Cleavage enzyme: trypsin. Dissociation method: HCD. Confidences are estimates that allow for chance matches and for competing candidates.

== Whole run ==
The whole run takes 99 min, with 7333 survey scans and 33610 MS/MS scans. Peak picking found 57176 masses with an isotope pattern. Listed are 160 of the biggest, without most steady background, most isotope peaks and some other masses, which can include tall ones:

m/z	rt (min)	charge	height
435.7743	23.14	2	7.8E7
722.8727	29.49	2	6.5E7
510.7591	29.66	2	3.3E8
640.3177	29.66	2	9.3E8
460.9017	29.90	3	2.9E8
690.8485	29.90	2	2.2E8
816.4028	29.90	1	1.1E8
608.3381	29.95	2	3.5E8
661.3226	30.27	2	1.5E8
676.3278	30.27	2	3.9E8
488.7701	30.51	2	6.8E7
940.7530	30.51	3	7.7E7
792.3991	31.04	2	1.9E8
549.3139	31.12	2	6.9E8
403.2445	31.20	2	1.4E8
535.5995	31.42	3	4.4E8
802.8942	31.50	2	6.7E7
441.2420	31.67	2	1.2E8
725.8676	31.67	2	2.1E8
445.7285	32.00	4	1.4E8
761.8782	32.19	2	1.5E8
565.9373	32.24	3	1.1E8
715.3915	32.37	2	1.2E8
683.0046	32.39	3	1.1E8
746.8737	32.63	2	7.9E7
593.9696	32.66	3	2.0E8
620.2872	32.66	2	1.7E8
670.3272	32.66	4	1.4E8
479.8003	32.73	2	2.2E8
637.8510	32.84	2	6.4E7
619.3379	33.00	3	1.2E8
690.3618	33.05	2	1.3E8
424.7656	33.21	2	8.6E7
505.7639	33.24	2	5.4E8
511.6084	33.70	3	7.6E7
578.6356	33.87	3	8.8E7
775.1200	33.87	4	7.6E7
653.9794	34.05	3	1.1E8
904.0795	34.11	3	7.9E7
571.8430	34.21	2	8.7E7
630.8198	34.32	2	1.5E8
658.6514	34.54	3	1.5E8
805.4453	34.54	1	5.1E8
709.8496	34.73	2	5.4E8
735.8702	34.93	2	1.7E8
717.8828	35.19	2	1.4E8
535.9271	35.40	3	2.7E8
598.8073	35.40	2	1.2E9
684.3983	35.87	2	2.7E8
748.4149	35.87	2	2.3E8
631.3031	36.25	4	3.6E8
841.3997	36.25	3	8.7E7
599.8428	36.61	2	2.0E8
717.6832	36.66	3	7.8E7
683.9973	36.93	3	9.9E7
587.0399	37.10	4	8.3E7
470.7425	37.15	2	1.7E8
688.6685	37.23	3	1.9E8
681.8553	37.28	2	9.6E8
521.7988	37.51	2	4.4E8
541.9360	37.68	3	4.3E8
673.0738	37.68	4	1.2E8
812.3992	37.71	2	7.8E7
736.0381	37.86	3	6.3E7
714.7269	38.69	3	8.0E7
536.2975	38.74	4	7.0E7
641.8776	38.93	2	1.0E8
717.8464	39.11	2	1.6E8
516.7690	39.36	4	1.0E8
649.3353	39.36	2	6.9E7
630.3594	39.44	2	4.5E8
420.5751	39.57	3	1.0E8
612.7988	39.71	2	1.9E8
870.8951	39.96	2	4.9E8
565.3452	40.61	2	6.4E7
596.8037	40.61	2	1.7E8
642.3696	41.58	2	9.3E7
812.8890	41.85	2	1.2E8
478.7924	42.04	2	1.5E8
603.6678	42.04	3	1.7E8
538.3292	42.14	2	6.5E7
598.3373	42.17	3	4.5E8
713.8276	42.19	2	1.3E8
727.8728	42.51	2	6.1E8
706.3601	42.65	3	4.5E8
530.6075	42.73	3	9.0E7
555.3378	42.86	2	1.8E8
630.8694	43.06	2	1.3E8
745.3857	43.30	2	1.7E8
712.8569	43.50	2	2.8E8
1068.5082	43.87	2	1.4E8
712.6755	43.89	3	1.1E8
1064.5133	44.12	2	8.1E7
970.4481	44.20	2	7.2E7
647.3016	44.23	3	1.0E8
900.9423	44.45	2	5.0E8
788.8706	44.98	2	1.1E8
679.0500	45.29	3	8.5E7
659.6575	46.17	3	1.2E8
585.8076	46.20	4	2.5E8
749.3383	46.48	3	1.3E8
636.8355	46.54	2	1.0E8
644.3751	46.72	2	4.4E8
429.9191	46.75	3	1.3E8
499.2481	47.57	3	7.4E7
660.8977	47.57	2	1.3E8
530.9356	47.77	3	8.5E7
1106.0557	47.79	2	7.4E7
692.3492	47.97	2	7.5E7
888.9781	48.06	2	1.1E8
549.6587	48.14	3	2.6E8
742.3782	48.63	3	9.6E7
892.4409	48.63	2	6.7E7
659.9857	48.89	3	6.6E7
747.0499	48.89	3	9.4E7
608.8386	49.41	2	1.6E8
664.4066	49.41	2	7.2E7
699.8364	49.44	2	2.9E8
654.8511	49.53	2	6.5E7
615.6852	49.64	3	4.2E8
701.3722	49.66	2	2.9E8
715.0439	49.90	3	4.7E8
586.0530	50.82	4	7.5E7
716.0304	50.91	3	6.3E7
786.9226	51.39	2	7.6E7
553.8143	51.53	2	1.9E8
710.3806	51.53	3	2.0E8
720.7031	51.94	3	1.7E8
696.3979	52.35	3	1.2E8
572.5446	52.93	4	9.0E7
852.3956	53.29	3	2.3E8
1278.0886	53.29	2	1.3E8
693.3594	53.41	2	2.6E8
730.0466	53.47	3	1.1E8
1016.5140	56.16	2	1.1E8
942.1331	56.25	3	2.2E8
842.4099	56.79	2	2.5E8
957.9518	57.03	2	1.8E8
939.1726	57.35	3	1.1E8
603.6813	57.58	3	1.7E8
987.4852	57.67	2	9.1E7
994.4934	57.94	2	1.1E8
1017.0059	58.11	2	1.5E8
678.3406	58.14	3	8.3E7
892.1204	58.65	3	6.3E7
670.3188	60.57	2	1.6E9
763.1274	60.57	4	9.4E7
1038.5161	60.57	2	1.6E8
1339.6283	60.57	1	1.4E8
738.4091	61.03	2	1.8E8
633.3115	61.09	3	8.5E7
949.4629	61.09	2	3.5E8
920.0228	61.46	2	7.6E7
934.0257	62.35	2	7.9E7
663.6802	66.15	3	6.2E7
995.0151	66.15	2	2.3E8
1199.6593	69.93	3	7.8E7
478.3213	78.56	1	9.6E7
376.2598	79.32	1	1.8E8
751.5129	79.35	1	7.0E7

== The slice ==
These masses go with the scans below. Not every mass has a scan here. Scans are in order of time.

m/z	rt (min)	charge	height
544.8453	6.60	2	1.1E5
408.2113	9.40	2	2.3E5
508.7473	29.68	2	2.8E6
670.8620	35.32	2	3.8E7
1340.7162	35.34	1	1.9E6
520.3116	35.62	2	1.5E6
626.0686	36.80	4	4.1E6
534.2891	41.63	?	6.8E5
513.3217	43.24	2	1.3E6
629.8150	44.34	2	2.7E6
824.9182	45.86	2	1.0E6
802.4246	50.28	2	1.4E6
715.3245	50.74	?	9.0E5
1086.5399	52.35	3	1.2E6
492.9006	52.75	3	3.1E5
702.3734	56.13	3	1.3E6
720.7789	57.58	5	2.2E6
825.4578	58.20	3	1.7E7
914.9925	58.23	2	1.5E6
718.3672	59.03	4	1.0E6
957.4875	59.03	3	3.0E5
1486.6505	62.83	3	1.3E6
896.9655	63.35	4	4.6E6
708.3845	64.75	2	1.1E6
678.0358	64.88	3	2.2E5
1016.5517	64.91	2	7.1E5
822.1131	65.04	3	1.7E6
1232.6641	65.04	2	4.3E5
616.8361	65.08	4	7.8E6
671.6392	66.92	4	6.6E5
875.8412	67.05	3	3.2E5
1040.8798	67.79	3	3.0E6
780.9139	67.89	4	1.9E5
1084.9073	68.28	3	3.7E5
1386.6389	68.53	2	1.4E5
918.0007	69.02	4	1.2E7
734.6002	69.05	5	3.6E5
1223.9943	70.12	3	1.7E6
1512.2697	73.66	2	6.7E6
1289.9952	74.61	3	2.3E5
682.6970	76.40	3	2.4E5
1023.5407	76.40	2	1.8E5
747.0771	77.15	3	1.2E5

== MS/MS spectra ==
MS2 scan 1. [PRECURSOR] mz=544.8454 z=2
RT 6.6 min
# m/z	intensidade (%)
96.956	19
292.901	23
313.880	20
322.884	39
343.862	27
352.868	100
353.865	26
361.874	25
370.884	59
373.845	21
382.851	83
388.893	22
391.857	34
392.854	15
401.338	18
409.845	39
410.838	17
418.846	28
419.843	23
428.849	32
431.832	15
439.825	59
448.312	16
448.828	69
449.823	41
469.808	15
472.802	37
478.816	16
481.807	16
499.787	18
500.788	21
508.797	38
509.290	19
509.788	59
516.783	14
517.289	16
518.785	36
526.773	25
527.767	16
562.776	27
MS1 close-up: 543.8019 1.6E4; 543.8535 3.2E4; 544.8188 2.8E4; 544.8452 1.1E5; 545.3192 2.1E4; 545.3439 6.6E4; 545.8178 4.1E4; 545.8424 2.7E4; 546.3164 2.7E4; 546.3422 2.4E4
Labelled peaks: -
Leading candidate: no confident match

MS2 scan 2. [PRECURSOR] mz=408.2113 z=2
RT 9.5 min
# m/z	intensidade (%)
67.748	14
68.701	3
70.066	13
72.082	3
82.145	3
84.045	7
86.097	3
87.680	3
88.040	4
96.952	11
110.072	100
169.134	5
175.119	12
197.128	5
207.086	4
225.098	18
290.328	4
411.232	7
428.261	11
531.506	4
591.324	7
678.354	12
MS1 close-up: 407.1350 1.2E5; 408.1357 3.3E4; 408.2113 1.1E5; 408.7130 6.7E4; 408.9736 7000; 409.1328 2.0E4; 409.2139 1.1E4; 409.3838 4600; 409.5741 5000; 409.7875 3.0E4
Labelled peaks: 175.119 [y1 +R], 428.261 [y4 +PVG], 591.324 [y5 +Y], 678.354 [y6 +S], 225.098 [b2 +HS], 411.232 [y4-NH3], 207.086 [b2-H2O], 169.134 [internal-PV-CO], 197.128 [internal-PV], 70.066 [imm P], 72.082 [imm V], 110.072 [imm H]
Leading candidate: HSYPVGR
Probability: 0.98
Other candidates: none close

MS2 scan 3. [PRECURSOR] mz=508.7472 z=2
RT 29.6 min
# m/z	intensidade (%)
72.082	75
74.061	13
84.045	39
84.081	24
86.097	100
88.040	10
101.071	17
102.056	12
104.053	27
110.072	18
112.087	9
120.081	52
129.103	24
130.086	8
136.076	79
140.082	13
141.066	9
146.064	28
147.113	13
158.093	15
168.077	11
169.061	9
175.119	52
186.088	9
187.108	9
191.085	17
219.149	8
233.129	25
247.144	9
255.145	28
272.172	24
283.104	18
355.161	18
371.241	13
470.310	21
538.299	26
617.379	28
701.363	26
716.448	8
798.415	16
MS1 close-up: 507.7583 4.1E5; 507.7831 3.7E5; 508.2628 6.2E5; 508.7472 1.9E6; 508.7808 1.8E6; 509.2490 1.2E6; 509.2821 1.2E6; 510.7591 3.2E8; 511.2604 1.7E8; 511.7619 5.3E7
Labelled peaks: 175.119 [y1 +R], 538.299 [y4 +SLY], 701.363 [y5 +Y], 798.415 [y6 +P], 158.093 [y1-NH3], 191.085 [a2], 86.097 [imm L/I], 104.053 [imm M], 112.087 [imm R-NH3], 136.076 [imm Y]
Leading candidate: MSPYSLYR
Probability: 0.99
Other candidates: none close
Probably mixed in: QGDVFVVPR (2+, m/z 508.78): 186.088 [b2], 272.172 [y2], 371.241 [y3], 470.310 [y4], 617.379 [y5], 716.448 [y6]

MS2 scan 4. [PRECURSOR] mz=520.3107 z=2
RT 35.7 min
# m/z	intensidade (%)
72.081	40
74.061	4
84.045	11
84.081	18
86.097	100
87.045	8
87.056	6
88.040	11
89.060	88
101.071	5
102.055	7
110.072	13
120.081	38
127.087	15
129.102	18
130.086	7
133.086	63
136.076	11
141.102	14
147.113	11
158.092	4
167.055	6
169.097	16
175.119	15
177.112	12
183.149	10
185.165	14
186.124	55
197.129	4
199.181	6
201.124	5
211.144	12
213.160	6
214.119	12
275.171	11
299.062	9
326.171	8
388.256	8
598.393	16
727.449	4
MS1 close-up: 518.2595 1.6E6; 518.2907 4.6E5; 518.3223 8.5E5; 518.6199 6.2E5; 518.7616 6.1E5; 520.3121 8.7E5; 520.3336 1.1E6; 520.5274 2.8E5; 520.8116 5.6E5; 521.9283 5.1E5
Labelled peaks: 147.113 [y1 +K], 275.171 [y3 +GA], 388.256 [y4 +I], 598.393 [y6 +PL], 214.119 [b2 +NV], 129.102 [y1-H2O], 130.086 [y1-NH3], 201.124 [y2-NH3], 87.056 [a1], 186.124 [a2], 326.171 [internal-IDP], 72.081 [imm V], 84.081 [imm K-NH3], 86.097 [imm L/I], 88.040 [imm D]
Leading candidate: NVIDPLIGAK
Probability: 0.99
Other candidates: none close

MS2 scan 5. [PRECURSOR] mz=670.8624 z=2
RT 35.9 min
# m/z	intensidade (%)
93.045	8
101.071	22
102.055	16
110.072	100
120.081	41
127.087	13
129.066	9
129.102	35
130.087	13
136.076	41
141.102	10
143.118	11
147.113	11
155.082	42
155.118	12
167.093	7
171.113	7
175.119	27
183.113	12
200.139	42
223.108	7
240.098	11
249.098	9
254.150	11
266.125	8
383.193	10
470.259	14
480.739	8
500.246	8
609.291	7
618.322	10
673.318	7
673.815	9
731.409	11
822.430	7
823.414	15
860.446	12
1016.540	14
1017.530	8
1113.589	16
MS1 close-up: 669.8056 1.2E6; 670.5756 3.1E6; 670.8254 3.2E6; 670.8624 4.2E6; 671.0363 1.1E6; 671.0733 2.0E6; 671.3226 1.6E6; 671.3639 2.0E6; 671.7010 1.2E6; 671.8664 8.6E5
Labelled peaks: 175.119 [y1 +R], 618.322 [y5], 731.409 [y6 +I], 860.446 [y7 +E], 1016.540 [y9 +GV], 1113.589 [y10 +P], 500.246 [y4-NH3], 200.139 [a2], 254.150 [internal-PGV], 383.193 [internal-PGVE], 102.055 [imm E]
Leading candidate: NIPGVEITNVER
Probability: 0.99
Other candidates: none close

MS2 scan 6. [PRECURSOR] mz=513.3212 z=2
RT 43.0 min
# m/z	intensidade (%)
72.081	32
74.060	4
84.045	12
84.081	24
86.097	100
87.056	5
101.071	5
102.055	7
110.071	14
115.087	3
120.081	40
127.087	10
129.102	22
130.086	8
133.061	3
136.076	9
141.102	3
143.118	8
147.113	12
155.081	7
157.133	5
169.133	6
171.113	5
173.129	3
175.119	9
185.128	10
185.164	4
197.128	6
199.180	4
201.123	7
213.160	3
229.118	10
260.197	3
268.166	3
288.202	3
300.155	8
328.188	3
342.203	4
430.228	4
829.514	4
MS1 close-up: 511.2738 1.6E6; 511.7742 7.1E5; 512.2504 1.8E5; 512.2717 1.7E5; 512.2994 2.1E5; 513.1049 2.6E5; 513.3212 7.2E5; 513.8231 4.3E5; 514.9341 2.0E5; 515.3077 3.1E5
Labelled peaks: 147.113 [y1 +K], 260.197 [y2 +L], 829.514 [y9], 197.128 [b2 +VP], 129.102 [y1-H2O], 130.086 [y1-NH3], 169.133 [a2], 72.081 [imm V], 84.081 [imm K-NH3], 86.097 [imm L/I]
Leading candidate: VPGSGIAALLK
Probability: 0.90
Other candidates: none close

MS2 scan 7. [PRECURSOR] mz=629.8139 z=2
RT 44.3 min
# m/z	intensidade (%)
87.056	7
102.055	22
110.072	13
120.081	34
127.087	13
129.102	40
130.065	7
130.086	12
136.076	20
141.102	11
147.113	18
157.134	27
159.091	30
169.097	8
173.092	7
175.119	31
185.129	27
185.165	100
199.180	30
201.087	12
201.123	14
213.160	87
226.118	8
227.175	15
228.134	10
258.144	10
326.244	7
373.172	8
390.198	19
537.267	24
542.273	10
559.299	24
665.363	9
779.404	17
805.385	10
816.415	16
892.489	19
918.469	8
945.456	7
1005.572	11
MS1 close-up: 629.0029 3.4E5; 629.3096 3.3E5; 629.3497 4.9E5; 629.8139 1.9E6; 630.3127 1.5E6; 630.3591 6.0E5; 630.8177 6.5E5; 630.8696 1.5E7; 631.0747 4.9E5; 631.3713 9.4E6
Labelled peaks: 175.119 [y1 +R], 559.299 [y4 +PTW], 816.415 [y6 +WA], 945.456 [y7 +E], 185.129 [b2 +IA], 542.273 [y4-NH3], 157.134 [a2], 102.055 [imm E], 159.091 [imm W]
Leading candidate: IAEEWAPTWR
Probability: 0.99
Other candidates: none close

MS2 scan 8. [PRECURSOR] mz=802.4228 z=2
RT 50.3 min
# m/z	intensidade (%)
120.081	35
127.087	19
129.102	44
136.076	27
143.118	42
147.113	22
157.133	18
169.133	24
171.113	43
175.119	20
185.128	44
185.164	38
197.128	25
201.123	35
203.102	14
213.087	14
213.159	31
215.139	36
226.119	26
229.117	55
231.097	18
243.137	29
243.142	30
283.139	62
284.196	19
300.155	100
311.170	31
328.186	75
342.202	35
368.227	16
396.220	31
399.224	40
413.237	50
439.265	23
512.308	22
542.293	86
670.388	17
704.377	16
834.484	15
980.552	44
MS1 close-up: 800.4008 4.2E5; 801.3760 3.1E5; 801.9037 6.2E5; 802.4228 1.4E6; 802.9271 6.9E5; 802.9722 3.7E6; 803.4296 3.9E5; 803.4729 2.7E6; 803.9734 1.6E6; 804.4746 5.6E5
Labelled peaks: 147.113 [y1 +K], 704.377 [y6], 243.137 [b2 +IE], 129.102 [y1-H2O], 215.139 [a2]
Leading candidate: IETELSNIC[Carbamidomethyl]NGILK
Probability: 0.60
Other candidates: none close

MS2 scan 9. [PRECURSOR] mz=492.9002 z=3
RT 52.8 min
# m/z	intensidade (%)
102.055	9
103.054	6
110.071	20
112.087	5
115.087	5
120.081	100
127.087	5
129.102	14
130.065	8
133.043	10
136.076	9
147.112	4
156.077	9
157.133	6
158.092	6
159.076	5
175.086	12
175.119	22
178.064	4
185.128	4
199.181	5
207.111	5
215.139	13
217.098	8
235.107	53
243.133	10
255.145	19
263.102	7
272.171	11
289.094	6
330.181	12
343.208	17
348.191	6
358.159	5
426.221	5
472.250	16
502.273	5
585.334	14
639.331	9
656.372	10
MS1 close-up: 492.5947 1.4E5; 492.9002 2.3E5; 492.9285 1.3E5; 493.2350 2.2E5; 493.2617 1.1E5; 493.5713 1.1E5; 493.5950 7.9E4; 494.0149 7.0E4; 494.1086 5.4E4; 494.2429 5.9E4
Labelled peaks: 156.077 [y1 +H], 426.221 [y3 +NR], 639.331 [y5 +NV], 263.102 [b2 +DF], 235.107 [a2], 348.191 [a3], 215.139 [internal-LE-CO], 243.133 [internal-LE], 358.159 [internal-LED], 102.055 [imm E], 110.071 [imm H], 112.087 [imm R-NH3], 120.081 [imm F]
Leading candidate: DFLEDAFNVNRH
Probability: 0.40
Other candidates: none close

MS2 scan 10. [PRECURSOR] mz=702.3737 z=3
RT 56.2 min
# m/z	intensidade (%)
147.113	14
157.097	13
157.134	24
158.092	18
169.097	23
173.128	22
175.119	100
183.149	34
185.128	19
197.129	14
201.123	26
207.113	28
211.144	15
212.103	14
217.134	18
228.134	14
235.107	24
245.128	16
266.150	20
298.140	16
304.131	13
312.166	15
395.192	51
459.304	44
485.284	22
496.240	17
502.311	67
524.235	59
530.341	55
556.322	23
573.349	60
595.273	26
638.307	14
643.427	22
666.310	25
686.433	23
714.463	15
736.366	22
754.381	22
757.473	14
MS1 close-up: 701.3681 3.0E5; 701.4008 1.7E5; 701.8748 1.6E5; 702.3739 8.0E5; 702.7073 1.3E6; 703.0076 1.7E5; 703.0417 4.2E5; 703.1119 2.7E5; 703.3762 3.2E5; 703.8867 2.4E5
Labelled peaks: 175.119 [y1 +R], 502.311 [y4 +GVK[Carbamyl]], 573.349 [y5 +A], 686.433 [y6 +I], 757.473 [y7 +A], 157.097 [b2 +VG], 754.381 [b7], 158.092 [y1-NH3], 485.284 [y4-NH3], 556.322 [y5-NH3], 736.366 [b7-H2O], 228.134 [internal-AGV], 266.150 [internal-PPA], 298.140 [internal-PAE], 395.192 [internal-PPAE], 524.235 [internal-PPAEE], 595.273 [internal-PPAEEA]
Leading candidate: VGYGTYLPPAEEAAIAGVK[Carbamyl]R
Probability: 0.40
Other candidates: none close

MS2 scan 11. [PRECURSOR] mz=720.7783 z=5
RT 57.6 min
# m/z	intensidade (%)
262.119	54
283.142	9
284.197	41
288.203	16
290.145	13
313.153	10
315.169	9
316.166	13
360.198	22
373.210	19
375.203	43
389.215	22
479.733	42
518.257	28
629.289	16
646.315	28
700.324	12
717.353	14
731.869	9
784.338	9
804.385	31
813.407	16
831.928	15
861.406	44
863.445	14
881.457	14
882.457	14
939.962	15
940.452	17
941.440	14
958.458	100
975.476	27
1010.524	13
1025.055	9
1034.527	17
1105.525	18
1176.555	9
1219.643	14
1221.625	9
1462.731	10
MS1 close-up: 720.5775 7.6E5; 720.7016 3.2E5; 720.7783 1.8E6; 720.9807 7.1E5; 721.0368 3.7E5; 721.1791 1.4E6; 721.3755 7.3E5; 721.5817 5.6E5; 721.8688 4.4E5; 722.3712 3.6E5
Labelled peaks: 290.145 [y2 +DR], 389.215 [y3 +V], 518.257 [y4 +E], 646.315 [y5 +Q], 717.353 [y6 +A], 861.406 [y8 +GS], 958.458 [y9 +P], 479.733 [y9^2+], 1105.525 [y10 +F], 1176.555 [y11 +A], 262.119 [b2 +NF], 375.203 [b3 +L], 804.385 [b7], 629.289 [y5-NH3], 700.324 [y6-NH3], 940.452 [y9-H2O], 941.440 [y9-NH3], 863.445 [y16-NH3^2+], 313.153 [internal-PGSA], 316.166 [internal-AFP]
Leading candidate: NFLAGDK[Carboxymethyl]DNVISQIQRPVKELAFPGSAQEVDR
Probability: 0.15
Other candidates: NFLAGDKDNVISQIQRPVK[Carboxymethyl]ELAFPGSAQEVDR - 0.15
The site of the modification is ambiguous.

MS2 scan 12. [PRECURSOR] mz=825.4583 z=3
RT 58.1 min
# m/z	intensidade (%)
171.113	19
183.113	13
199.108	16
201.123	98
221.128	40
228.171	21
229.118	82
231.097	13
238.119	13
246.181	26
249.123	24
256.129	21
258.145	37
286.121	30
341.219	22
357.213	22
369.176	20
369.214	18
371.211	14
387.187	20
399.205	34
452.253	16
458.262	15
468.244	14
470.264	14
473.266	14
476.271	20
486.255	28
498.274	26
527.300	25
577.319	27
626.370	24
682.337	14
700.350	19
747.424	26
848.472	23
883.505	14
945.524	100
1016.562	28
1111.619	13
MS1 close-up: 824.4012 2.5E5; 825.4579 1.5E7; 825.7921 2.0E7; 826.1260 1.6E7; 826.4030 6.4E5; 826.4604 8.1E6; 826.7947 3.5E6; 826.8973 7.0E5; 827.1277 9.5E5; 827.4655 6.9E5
Labelled peaks: 246.181 [y2 +VK], 476.271 [y4 +TE], 577.319 [y5 +T], 747.424 [y7 +GL], 848.472 [y8 +T], 945.524 [y9 +P], 473.266 [y9^2+], 1016.562 [y10 +A], 229.118 [b2 +VE], 387.187 [b4 +TG], 486.255 [b5 +V], 1111.619 [b11], 228.171 [y2-H2O], 357.213 [y3-H2O], 458.262 [y4-H2O], 369.176 [b4-H2O], 468.244 [b5-H2O], 201.123 [a2], 171.113 [internal-GL], 199.108 [internal-PT], 221.128 [internal-TF-CO], 231.097 [internal-ET], 238.119 [internal-PTG-H2O], 249.123 [internal-TF], 256.129 [internal-PTG], 258.145 [internal-TGV], 286.121 [internal-PGM], 369.214 [internal-PTGL], 470.264 [internal-PTGLT]
Leading candidate: VETGVLKPGMVVTFAPTGLTTEVK
Probability: 0.65
Other candidates: VETGVVKPGMLVTFAPTGLTTEVK - 0.25
The evidence is split between these peptides.

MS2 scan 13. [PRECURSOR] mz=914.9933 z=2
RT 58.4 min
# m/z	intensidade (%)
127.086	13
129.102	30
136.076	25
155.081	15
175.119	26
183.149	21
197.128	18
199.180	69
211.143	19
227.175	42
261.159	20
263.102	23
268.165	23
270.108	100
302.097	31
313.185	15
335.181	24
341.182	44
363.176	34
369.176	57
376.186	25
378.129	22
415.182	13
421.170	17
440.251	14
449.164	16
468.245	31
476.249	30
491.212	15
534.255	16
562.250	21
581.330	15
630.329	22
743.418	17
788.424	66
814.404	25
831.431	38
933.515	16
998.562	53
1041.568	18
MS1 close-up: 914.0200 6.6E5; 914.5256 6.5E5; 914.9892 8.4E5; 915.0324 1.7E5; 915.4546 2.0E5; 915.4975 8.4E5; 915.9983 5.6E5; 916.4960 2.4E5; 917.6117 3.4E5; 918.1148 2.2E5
Labelled peaks: 476.249 [y5], 831.431 [y8 +PSK[Carbamyl]], 1041.568 [y10 +PL], 227.175 [b2 +LI], 788.424 [b7], 998.562 [b9 +PL], 129.102 [y1-H2O], 630.329 [y6-NH3], 814.404 [y8-NH3], 199.180 [a2], 302.097 [internal-ADD], 376.186 [internal-DFL], 378.129 [internal-DDF], 415.182 [internal-IADD], 449.164 [internal-ADDF], 491.212 [internal-DDFL]
Leading candidate: LIADDFLPLPSK[Carbamyl]GNTGK
Probability: 0.25
Other candidates: none close

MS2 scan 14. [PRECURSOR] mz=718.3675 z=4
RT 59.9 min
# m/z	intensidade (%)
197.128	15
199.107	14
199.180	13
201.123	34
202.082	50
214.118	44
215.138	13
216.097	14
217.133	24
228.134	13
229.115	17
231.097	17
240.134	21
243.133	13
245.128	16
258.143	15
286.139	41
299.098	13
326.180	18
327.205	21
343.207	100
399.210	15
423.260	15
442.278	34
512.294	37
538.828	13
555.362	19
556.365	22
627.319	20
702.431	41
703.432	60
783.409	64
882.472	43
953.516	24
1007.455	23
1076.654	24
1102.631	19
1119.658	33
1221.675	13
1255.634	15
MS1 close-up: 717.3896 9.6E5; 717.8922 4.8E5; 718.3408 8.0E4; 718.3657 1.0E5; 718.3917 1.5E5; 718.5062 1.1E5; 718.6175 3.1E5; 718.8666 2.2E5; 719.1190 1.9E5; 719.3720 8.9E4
Labelled peaks: 399.210 [y3 +SHR], 512.294 [y4 +I], 627.319 [y5 +D], 783.409 [y7 +GV], 882.472 [y8 +V], 953.516 [y9 +A], 1255.634 [y12 +SNT], 286.139 [b3 +GDL], 258.143 [a3], 228.134 [internal-AVG]
Leading candidate: GDLLSASYYHAINPLSNTAVGVDISHR
Probability: 0.90
Other candidates: none close

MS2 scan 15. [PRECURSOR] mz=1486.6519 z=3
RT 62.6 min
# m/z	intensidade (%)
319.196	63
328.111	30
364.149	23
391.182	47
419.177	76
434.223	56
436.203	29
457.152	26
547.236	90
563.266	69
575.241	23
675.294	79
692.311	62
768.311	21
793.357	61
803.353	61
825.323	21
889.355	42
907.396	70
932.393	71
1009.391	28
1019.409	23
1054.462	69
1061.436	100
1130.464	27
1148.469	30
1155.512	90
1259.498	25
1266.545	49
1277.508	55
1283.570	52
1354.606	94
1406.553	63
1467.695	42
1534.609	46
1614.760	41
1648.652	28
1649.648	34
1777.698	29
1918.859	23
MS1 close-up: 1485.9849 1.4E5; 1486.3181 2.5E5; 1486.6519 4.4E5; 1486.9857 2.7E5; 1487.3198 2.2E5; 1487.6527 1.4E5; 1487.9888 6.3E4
Labelled peaks: 319.196 [y3 +TAK], 434.223 [y4 +D], 563.266 [y5 +E], 692.311 [y6 +E], 793.357 [y7 +T], 907.396 [y8 +N], 1054.462 [y9 +F], 1155.512 [y10 +T], 1283.570 [y11 +Q], 1354.606 [y12 +A], 1467.695 [y13 +L], 1614.760 [y14 +F], 419.177 [b4], 547.236 [b5 +Q], 675.294 [b6 +Q], 1649.648 [b14], 825.323 [b14^2+], 1266.545 [y11-NH3], 391.182 [a4], 364.149 [internal-SEF]
Leading candidate: SGHHQQEEESEEQNEGNSVLSGFSSEFLAQTFNTEEDTAK with an M+1 precursor
Probability: 0.85
Other candidates: none close

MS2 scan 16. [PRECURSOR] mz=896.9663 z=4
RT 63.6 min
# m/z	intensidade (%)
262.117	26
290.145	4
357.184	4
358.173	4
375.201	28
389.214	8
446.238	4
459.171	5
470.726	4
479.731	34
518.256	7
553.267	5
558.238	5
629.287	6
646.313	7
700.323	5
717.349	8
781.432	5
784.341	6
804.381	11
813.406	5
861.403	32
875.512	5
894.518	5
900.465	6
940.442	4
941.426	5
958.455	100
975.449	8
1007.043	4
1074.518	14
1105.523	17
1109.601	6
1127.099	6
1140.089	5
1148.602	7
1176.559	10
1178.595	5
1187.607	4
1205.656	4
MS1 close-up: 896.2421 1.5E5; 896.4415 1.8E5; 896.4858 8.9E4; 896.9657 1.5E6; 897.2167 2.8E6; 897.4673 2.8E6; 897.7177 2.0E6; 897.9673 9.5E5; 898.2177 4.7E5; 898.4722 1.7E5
Labelled peaks: 290.145 [y2 +DR], 389.214 [y3 +V], 518.256 [y4 +E], 646.313 [y5 +Q], 717.349 [y6 +A], 804.381 [y7 +S], 958.455 [y9 +PG], 479.731 [y9^2+], 1105.523 [y10 +F], 553.267 [y10^2+], 1176.559 [y11 +A], 262.117 [b2 +NF], 375.201 [b3 +L], 446.238 [b4 +A], 861.403 [b8], 975.449 [b9 +N], 1074.518 [b10 +V], 1187.607 [b11 +I], 900.465 [b16^2+], 1148.602 [b20^2+], 629.287 [y5-NH3], 700.323 [y6-NH3], 940.442 [y9-H2O], 941.426 [y9-NH3], 470.726 [y9-H2O^2+], 358.173 [b3-NH3], 1140.089 [b20-NH3^2+]
Leading candidate: NFLAGDKDNVISQIQRPVK[Carbamyl]ELAFPGSAQEVDR
Probability: 0.80
Other candidates: none close

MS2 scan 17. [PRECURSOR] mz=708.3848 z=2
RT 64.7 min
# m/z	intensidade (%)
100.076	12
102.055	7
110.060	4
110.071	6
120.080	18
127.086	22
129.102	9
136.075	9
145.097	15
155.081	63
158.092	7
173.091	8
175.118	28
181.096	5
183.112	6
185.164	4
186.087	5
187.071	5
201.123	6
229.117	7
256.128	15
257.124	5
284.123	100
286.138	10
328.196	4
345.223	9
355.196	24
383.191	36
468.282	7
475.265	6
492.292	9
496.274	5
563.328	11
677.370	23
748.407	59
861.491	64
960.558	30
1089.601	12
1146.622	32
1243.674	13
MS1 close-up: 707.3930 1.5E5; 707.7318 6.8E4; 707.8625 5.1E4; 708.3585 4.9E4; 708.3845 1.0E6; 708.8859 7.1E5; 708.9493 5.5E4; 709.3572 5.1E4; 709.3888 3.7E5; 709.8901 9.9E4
Labelled peaks: 175.118 [y1 +R], 345.223 [y3 +GL], 492.292 [y4 +F], 563.328 [y5 +A], 677.370 [y6 +N], 748.407 [y7 +A], 861.491 [y8 +L], 960.558 [y9 +V], 1089.601 [y10 +E], 1146.622 [y11 +G], 1243.674 [y12 +P], 173.091 [b2 +AT], 158.092 [y1-NH3], 328.196 [y3-NH3], 475.265 [y4-NH3], 155.081 [b2-H2O], 145.097 [a2], 186.087 [internal-AN], 187.071 [internal-GE], 201.123 [internal-EV-CO], 229.117 [internal-EV], 256.128 [internal-TPG], 257.124 [internal-ANA], 284.123 [internal-PGE], 286.138 [internal-GEV], 383.191 [internal-PGEV], 496.274 [internal-PGEVL], 102.055 [imm E], 120.080 [imm F]
Leading candidate: ATPGEVLANAFGLR
Probability: 0.65
Other candidates: ATPADVLANAFGLR - 0.35
The evidence is split between these peptides.

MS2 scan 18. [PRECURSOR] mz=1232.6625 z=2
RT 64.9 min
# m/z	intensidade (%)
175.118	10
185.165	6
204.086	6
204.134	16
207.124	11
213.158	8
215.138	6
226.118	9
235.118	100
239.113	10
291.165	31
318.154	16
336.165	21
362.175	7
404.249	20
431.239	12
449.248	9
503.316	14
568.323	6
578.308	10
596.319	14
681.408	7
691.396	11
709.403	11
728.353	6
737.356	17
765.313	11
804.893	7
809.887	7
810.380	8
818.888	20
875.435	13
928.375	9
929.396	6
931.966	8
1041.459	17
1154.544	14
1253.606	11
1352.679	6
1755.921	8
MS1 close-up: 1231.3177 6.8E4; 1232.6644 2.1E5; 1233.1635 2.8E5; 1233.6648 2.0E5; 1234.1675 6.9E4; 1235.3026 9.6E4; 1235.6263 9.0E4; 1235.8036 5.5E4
Labelled peaks: 204.134 [y2 +GK], 291.165 [y3 +S], 404.249 [y4 +L], 503.316 [y5 +V], 1755.921 [y16], 235.118 [b2 +PH], 336.165 [b3 +T], 449.248 [b4 +I], 596.319 [b5 +F], 709.403 [b6 +L], 737.356 [b13^2+], 818.888 [b14^2+ +Y], 875.435 [b15^2+ +I], 931.966 [b16^2+ +L], 318.154 [b3-H2O], 431.239 [b4-H2O], 578.308 [b5-H2O], 691.396 [b6-H2O], 728.353 [b13-H2O^2+], 809.887 [b14-H2O^2+], 810.380 [b14-NH3^2+], 207.124 [a2], 568.323 [a5], 681.408 [a6], 185.165 [internal-LV-CO], 213.158 [internal-LV], 215.138 [internal-TI], 226.118 [internal-PQ], 239.113 [internal-HT]
Leading candidate: PHTIFLPQHTDADYILVVLSGK
Probability: 0.99
Other candidates: none close

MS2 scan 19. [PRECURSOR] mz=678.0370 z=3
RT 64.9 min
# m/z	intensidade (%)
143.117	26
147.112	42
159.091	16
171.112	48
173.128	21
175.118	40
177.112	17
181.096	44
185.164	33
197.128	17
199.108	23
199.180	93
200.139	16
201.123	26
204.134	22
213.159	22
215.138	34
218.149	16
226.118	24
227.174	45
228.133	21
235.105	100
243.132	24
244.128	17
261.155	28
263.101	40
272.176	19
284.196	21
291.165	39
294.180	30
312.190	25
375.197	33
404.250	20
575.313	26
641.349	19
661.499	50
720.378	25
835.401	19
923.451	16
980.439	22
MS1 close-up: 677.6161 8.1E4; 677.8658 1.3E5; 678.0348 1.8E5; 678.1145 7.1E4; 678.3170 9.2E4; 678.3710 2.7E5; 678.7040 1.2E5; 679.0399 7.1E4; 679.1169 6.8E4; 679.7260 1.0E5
Labelled peaks: 147.112 [y1 +K], 261.155 [y2 +N], 375.197 [y3 +N], 575.313 [y5 +SL], 923.451 [y8 +NSF], 227.174 [b2 +II], 641.349 [b6], 244.128 [y2-NH3], 199.180 [a2], 294.180 [internal-PTL-H2O], 312.190 [internal-PTL]
Leading candidate: IITDPTLLEINSFSLNNK
Probability: 0.90
Other candidates: none close

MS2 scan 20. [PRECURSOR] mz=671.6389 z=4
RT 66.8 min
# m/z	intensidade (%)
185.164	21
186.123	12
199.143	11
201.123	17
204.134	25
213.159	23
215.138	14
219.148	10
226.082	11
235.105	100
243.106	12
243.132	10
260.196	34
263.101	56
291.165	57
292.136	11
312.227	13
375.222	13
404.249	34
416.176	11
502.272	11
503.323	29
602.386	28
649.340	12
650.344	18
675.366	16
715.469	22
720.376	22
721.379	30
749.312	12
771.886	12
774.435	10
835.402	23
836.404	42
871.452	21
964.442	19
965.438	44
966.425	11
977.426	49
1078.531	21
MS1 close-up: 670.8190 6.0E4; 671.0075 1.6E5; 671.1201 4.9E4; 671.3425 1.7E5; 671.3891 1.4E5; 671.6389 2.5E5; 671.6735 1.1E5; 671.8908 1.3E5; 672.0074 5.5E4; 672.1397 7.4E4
Labelled peaks: 204.134 [y2 +GK], 291.165 [y3 +S], 404.249 [y4 +L], 602.386 [y6 +VV], 715.469 [y7 +L], 186.123 [y2-H2O], 312.227 [internal-LVV]
Leading candidate: AK[Carboxymethyl]PHTIFLPQHIDADLILVVLSGK
Probability: 0.30
Other candidates: none close

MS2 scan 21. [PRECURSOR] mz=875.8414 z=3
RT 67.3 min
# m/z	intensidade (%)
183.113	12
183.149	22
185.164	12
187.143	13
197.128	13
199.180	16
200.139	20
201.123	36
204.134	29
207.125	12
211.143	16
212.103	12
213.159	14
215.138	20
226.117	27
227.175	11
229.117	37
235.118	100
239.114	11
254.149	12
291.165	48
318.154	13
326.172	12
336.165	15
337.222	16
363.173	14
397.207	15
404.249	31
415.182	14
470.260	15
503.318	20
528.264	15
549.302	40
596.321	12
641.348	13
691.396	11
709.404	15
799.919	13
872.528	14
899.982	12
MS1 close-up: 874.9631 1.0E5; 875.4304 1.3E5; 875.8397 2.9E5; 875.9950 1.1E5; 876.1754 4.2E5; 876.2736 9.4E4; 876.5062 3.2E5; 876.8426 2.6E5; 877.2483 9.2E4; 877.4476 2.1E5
Labelled peaks: 204.134 [y2 +GK], 291.165 [y3 +S], 404.249 [y4 +L], 503.318 [y5 +V], 200.139 [b2 +AK], 183.113 [b2-NH3]
Leading candidate: AKPHTIFLPQHIDADLILVVLSGK
Probability: 0.60
Other candidates: none close

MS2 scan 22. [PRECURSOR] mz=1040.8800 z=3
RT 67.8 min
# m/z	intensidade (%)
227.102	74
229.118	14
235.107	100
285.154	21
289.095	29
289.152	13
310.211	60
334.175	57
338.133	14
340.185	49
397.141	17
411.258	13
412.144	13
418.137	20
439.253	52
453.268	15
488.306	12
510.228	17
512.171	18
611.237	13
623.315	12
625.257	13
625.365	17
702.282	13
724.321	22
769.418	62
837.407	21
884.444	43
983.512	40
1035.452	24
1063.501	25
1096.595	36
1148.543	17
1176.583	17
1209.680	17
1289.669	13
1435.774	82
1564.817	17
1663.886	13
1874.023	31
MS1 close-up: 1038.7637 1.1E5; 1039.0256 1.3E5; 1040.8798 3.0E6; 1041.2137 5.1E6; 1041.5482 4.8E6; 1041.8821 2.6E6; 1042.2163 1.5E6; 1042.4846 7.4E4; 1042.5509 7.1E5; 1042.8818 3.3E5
Labelled peaks: 488.306 [y4], 625.365 [y5 +H], 769.418 [y7 +GS], 884.444 [y8 +D], 983.512 [y9 +V], 1096.595 [y10 +L], 1209.680 [y11 +I], 1435.774 [y13 +PE], 1564.817 [y14 +E], 1663.886 [y15 +V], 1874.023 [y17 +PI], 235.107 [b2 +YA], 334.175 [b3 +V], 1035.452 [b9], 1148.543 [b10 +L], 227.102 [internal-EP], 229.118 [internal-VE], 285.154 [internal-NGL], 289.095 [internal-C[Carbamidomethyl]Q], 310.211 [internal-LVP], 340.185 [internal-PEI], 418.137 [internal-C[Carbamidomethyl]QE], 439.253 [internal-PIVE], 453.268 [internal-PEIL]
Leading candidate: YAVIC[Carbamidomethyl]QENGLVPIVEPEILVDGSHDILK
Probability: 0.99
Other candidates: none close

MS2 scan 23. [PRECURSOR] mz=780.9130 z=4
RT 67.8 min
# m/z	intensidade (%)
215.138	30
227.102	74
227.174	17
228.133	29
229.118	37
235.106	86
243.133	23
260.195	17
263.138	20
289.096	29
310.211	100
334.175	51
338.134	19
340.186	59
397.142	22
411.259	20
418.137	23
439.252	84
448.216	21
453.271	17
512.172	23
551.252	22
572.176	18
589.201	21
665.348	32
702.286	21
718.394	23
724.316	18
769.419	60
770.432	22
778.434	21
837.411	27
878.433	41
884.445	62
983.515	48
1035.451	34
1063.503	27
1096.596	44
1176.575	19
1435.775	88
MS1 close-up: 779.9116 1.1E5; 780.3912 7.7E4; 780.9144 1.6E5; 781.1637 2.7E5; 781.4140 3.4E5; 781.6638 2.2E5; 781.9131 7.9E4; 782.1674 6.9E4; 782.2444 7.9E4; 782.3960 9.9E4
Same neutral mass as scan 22, at another charge and at about the same time. Recurring here: that scan's b2, b3, b9, y7, y8, y9, y10 and y13.
Labelled peaks: 260.195 [y2 +LK], 769.419 [y7], 884.445 [y8 +D], 983.515 [y9 +V], 1096.596 [y10 +L], 1435.775 [y13 +PEI], 718.394 [y13^2+], 235.106 [b2 +YA], 334.175 [b3 +V], 1035.451 [b9], 310.211 [internal-LVP], 340.186 [internal-PEI], 418.137 [internal-C[Carbamidomethyl]QE], 439.252 [internal-PIVE], 453.271 [internal-PEIL], 665.348 [internal-PIVEPE]
Leading candidate: YAVIC[Carbamidomethyl]QENGLVPIVEPEILVDGSHDILK
Probability: 0.90
Other candidates: none close

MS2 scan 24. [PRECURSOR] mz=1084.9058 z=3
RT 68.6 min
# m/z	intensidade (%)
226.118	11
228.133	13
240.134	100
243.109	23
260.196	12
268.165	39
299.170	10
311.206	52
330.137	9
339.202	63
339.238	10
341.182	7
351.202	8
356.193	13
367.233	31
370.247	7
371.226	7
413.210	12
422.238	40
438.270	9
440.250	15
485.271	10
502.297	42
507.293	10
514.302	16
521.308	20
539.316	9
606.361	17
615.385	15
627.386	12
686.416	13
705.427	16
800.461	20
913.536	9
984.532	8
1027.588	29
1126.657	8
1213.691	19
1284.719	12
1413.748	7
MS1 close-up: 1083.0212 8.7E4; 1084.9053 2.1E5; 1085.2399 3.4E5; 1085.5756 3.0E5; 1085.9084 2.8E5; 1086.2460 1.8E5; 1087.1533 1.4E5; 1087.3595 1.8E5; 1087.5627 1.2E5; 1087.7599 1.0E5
Labelled peaks: 260.196 [y2 +IK], 502.297 [y4 +NQ], 615.385 [y5 +I], 686.416 [y6 +A], 800.461 [y7 +N], 913.536 [y8 +L], 1027.588 [y9 +N], 514.302 [y9^2+], 1126.657 [y10 +V], 1213.691 [y11 +S], 1284.719 [y12 +A], 1413.748 [y13 +E], 440.250 [b5], 539.316 [b6 +V], 371.226 [y3-NH3], 485.271 [y4-NH3], 351.202 [b4-H2O], 422.238 [b5-H2O], 521.308 [b6-H2O], 240.134 [internal-PAA], 243.109 [internal-GGQ], 268.165 [internal-VPA], 299.170 [internal-LNA], 339.202 [internal-VPAA], 356.193 [internal-INQ], 367.233 [internal-VPAV], 413.210 [internal-NLNA], 507.293 [internal-PAAVPA], 627.386 [internal-PAVVFL]
Leading candidate: TVPAAVPAVVFLSGGQSEEEASVNLNAINQIK
Probability: 0.90
Other candidates: none close

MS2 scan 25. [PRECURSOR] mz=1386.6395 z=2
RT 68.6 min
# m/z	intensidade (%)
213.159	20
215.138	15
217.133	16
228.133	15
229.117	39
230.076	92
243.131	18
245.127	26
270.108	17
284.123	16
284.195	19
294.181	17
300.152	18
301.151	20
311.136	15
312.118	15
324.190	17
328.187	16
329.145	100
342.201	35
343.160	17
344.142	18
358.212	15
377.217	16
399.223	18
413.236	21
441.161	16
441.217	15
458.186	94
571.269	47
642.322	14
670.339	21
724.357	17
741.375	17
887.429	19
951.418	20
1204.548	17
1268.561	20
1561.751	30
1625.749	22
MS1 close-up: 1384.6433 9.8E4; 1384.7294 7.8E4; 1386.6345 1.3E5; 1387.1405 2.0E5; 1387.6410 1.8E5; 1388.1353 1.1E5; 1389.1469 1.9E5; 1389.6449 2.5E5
Labelled peaks: 294.181 [y2 +FK], 441.217 [y3 +M[Oxidation]], 230.076 [b2 +ND], 329.145 [b3 +V], 458.186 [b4 +E], 571.269 [b5 +L], 670.339 [b6 +V], 741.375 [b7 +A], 377.217 [y3-CH4SO], 1625.749 [y13-CH4SO], 311.136 [b3-H2O], 312.118 [b3-NH3], 441.161 [b4-NH3], 301.151 [a3], 213.159 [internal-LV], 215.138 [internal-IT], 217.133 [internal-PF-CO], 228.133 [internal-IN], 229.117 [internal-VE], 243.131 [internal-EL], 245.127 [internal-PF], 284.195 [internal-LVA], 324.190 [internal-VEL-H2O], 342.201 [internal-VEL], 343.160 [internal-IND], 344.142 [internal-DVE], 358.212 [internal-PFI], 413.236 [internal-ELVA]
Leading candidate: NDVELVAINDPFITTDYM[Oxidation]TYM[Oxidation]FK
Probability: 0.90
Other candidates: none close

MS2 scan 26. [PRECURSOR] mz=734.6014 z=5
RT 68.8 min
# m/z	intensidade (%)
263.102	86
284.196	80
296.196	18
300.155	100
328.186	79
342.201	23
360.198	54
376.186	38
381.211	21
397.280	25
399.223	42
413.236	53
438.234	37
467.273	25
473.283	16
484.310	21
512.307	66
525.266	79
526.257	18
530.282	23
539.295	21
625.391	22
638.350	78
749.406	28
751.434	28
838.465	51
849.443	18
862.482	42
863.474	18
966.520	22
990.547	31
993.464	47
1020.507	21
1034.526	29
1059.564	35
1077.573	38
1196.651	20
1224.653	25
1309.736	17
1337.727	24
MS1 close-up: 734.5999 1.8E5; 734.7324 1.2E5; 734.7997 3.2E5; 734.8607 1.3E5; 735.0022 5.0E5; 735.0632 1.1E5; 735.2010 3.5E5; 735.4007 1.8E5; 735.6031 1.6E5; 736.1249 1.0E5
Labelled peaks: 381.211 [y3 +FSK], 438.234 [y4 +G], 525.266 [y5 +S], 638.350 [y6 +L], 751.434 [y7 +I], 838.465 [y8 +S], 966.520 [y9 +Q], 328.186 [b3 +VLD], 512.307 [b5 +LA], 625.391 [b6 +I], 484.310 [a5], 300.155 [internal-DLA], 342.201 [internal-LDL], 413.236 [internal-LDLA], 467.273 [internal-PVNR]
Leading candidate: VLDLAIPVNRPGQIQSFLLSGNQNQQSILSGFSK
Probability: 0.45
Other candidates: VLDLAIPVNRPGQLQSFLLSGNQNQQSILSGFSK - 0.45
Leucine and isoleucine cannot be told apart here.

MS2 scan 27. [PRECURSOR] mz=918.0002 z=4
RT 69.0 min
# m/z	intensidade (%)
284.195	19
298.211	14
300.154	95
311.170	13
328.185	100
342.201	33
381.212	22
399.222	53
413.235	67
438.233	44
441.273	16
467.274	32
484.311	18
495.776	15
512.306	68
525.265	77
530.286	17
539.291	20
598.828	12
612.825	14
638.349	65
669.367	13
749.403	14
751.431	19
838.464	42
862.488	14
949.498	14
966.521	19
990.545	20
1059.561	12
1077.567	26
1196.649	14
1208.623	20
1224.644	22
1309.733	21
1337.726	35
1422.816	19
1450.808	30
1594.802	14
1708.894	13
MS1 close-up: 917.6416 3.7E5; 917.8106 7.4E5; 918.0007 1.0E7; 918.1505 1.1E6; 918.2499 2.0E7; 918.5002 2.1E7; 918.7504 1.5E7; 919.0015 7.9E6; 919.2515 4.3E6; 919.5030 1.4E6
Labelled peaks: 381.212 [y3 +FSK], 438.233 [y4 +G], 525.265 [y5 +S], 638.349 [y6 +L], 751.431 [y7 +I], 838.464 [y8 +S], 966.521 [y9 +Q], 1208.623 [y11 +NQ], 328.185 [b3 +VLD], 441.273 [b4 +L], 512.306 [b5 +A], 949.498 [y9-NH3], 484.311 [a5], 298.211 [internal-LAI], 300.154 [internal-DLA], 311.170 [internal-PVN], 342.201 [internal-LDL], 413.235 [internal-LDLA], 467.274 [internal-PVNR]
Leading candidate: VLDLAIPVNRPGQIQSFLLSGNQNQQSILSGFSK
Probability: 0.45
Other candidates: VLDLAIPVNRPGQLQSFLLSGNQNQQSILSGFSK - 0.45
Leucine and isoleucine cannot be told apart here.

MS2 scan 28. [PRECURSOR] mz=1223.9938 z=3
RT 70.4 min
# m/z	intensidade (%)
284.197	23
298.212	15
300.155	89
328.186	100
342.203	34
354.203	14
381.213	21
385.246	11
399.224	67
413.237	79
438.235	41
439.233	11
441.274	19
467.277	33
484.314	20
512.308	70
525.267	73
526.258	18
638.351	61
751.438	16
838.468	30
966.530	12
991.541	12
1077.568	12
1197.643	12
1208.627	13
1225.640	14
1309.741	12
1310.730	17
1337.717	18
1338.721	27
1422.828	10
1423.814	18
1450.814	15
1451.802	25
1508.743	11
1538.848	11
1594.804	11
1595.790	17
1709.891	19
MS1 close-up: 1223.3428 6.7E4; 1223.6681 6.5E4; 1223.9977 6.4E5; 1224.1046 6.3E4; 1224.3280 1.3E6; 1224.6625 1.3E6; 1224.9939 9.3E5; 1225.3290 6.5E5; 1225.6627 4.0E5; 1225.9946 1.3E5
Labelled peaks: 381.213 [y3 +FSK], 438.235 [y4 +G], 525.267 [y5 +S], 638.351 [y6 +L], 751.438 [y7 +I], 838.468 [y8 +S], 966.530 [y9 +Q], 1208.627 [y11 +NQ], 1508.743 [y14 +GN[Deamidated]Q], 328.186 [b3 +VLD], 441.274 [b4 +L], 512.308 [b5 +A], 484.314 [a5], 298.212 [internal-LAI], 300.155 [internal-DLA], 342.203 [internal-LDL], 413.237 [internal-LDLA]
Leading candidate: VLDLAIPVNRPGQIQSFLLSGN[Deamidated]QNQQSILSGFSK
Probability: 0.35
Other candidates: VLDLAIPVNRPGQIQSFLLSGNQ[Deamidated]NQQSILSGFSK - 0.30; VLDLAIPVNRPGQIQSFLLSGNQNQQSILSGFSK with an M+1 precursor - 0.05

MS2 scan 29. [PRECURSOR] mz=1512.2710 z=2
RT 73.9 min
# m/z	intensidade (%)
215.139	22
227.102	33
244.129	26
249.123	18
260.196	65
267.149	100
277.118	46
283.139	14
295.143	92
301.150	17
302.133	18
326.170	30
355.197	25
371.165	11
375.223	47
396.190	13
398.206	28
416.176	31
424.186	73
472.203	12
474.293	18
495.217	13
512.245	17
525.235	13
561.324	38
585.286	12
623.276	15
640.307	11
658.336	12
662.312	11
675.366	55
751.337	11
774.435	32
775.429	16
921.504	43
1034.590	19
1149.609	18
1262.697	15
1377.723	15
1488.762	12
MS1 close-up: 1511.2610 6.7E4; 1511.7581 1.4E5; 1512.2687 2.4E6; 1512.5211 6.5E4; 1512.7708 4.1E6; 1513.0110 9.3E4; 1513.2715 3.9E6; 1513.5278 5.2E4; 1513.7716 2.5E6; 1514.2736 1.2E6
Labelled peaks: -
Leading candidate: no reliable match

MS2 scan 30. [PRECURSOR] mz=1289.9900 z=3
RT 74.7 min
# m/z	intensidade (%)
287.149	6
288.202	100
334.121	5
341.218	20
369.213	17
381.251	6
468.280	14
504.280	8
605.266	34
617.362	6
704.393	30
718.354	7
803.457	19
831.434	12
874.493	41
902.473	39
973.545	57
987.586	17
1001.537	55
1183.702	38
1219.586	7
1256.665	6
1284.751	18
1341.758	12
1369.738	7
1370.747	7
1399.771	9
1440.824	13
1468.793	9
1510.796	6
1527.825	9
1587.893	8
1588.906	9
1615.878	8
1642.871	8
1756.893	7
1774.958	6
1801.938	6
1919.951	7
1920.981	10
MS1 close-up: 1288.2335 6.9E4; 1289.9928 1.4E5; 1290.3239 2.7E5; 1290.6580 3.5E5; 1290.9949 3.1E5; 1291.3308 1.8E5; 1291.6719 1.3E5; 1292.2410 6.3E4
Labelled peaks: 288.202 [y2 +IR], 504.280 [y4 +TD], 617.362 [y5 +L], 704.393 [y6 +S], 803.457 [y7 +V], 874.493 [y8 +A], 987.586 [y9 +I], 1183.702 [y11 +PV], 1284.751 [y12 +T], 1399.771 [y13 +D], 1527.825 [y14 +Q], 1642.871 [y15 +D], 1756.893 [y16 +N], 1919.951 [y17 +Y], 605.266 [b5], 718.354 [b6 +I], 831.434 [b7 +I], 902.473 [b8 +A], 1001.537 [b9 +V], 1256.665 [b12 +PTG], 1369.738 [b13 +I], 1468.793 [b14 +V], 1615.878 [b15 +F], 1801.938 [b16 +W], 1510.796 [y14-NH3], 287.149 [b2-NH3], 973.545 [a9], 1341.758 [a13], 1440.824 [a14], 1587.893 [a15], 334.121 [internal-WM[Oxidation]], 369.213 [internal-AVPT], 381.251 [internal-IAVP], 468.280 [internal-PTGIV], 1370.747 [b13 isotope], 1588.906 [a15 isotope]
Leading candidate: FREGDIIAVPTGIVFWM[Oxidation]YNDQDTPVIAVSLTDIR
Probability: 0.98
Other candidates: none close

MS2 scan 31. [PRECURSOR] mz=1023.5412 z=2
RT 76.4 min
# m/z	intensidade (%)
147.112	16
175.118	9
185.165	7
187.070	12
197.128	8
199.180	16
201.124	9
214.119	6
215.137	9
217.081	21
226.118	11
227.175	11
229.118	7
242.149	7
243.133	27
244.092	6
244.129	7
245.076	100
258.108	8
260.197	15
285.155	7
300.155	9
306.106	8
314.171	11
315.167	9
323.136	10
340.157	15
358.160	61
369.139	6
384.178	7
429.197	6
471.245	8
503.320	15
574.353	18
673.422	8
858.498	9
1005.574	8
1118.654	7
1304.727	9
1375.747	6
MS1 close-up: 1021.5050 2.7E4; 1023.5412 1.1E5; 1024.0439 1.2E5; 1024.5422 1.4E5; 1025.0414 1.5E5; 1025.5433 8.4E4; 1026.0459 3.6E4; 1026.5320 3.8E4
Labelled peaks: 147.112 [y1 +K], 260.197 [y2 +L], 503.320 [y5 +SGV], 574.353 [y6 +A], 673.422 [y7 +V], 858.498 [y9 +AN], 1005.574 [y10 +F], 1118.654 [y11 +L], 1304.727 [y13 +GE], 1375.747 [y14 +A], 245.076 [b2 +DE], 358.160 [b3 +L], 471.245 [b4 +L], 217.081 [a2], 187.070 [internal-GE], 199.180 [internal-LL-CO], 214.119 [internal-NV], 215.137 [internal-EL-CO], 226.118 [internal-SGV-H2O], 227.175 [internal-LL], 243.133 [internal-EL], 244.129 [internal-SGV], 258.108 [internal-AGE], 285.155 [internal-ANV], 300.155 [internal-GEL], 314.171 [internal-LEA], 315.167 [internal-VASG]
Leading candidate: DELLEAAGELFANVASGVLK
Probability: 0.99
Other candidates: none close

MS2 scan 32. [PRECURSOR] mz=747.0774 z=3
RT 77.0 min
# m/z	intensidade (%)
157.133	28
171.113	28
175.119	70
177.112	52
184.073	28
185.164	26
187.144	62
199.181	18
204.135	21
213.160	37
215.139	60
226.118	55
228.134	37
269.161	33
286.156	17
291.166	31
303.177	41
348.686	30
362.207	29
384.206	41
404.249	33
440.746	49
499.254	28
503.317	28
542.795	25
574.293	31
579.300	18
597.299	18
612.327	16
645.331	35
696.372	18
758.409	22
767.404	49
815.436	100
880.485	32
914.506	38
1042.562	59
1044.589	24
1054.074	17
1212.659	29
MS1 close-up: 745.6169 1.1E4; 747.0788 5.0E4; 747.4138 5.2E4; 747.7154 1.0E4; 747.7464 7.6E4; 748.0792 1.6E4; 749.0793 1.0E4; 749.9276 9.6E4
Labelled peaks: 204.135 [y2 +GK], 291.166 [y3 +S], 404.249 [y4 +L], 503.317 [y5 +V], 215.139 [b2 +TL], 362.207 [b3 +F], 187.144 [a2]
Leading candidate: TLFLPQC[Carbamidomethyl]TDADFILVVLSGK with an M+2 precursor
Probability: 0.75
Other candidates: none close

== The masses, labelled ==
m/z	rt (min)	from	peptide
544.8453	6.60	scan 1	unassigned
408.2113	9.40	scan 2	HSYPVGR
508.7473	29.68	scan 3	MSPYSLYR
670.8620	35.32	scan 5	NIPGVEITNVER
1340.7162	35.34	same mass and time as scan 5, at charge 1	NIPGVEITNVER
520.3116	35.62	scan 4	NVIDPLIGAK
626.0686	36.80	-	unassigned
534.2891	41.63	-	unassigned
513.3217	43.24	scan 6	VPGSGIAALLK
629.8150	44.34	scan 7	IAEEWAPTWR
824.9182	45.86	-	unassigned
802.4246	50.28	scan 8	IETELSNIC[Carbamidomethyl]NGILK (uncertain)
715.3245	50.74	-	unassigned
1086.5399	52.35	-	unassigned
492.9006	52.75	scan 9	DFLEDAFNVNRH (only a guess)
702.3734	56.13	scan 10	VGYGTYLPPAEEAAIAGVK[Carbamyl]R (only a guess)
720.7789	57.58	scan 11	NFLAGDK[Carboxymethyl]DNVISQIQRPVKELAFPGSAQEVDR (only a guess)
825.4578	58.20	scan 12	VETGVLKPGMVVTFAPTGLTTEVK (uncertain)
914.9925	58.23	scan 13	LIADDFLPLPSK[Carbamyl]GNTGK (only a guess)
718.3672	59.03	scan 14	GDLLSASYYHAINPLSNTAVGVDISHR
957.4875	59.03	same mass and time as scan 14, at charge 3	GDLLSASYYHAINPLSNTAVGVDISHR
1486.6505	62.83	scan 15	SGHHQQEEESEEQNEGNSVLSGFSSEFLAQTFNTEEDTAK with an M+1 precursor
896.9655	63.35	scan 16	NFLAGDKDNVISQIQRPVK[Carbamyl]ELAFPGSAQEVDR (uncertain)
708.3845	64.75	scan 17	ATPGEVLANAFGLR (uncertain)
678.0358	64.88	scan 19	IITDPTLLEINSFSLNNK
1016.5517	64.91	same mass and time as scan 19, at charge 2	IITDPTLLEINSFSLNNK
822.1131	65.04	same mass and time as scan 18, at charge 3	PHTIFLPQHTDADYILVVLSGK
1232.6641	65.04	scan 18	PHTIFLPQHTDADYILVVLSGK
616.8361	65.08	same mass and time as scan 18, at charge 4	PHTIFLPQHTDADYILVVLSGK
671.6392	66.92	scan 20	AK[Carboxymethyl]PHTIFLPQHIDADLILVVLSGK (only a guess)
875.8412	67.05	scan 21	AKPHTIFLPQHIDADLILVVLSGK (uncertain)
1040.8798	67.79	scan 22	YAVIC[Carbamidomethyl]QENGLVPIVEPEILVDGSHDILK
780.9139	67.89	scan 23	YAVIC[Carbamidomethyl]QENGLVPIVEPEILVDGSHDILK
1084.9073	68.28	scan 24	TVPAAVPAVVFLSGGQSEEEASVNLNAINQIK
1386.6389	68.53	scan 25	NDVELVAINDPFITTDYM[Oxidation]TYM[Oxidation]FK
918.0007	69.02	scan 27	VLDLAIPVNRPGQIQSFLLSGNQNQQSILSGFSK (I or L uncertain)
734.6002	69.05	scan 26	VLDLAIPVNRPGQIQSFLLSGNQNQQSILSGFSK (I or L uncertain)
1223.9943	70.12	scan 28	VLDLAIPVNRPGQIQSFLLSGN[Deamidated]QNQQSILSGFSK (only a guess)
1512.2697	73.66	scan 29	unassigned
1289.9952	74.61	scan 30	FREGDIIAVPTGIVFWM[Oxidation]YNDQDTPVIAVSLTDIR
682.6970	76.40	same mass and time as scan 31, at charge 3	DELLEAAGELFANVASGVLK
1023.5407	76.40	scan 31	DELLEAAGELFANVASGVLK
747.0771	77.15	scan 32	TLFLPQC[Carbamidomethyl]TDADFILVVLSGK with an M+2 precursor (uncertain)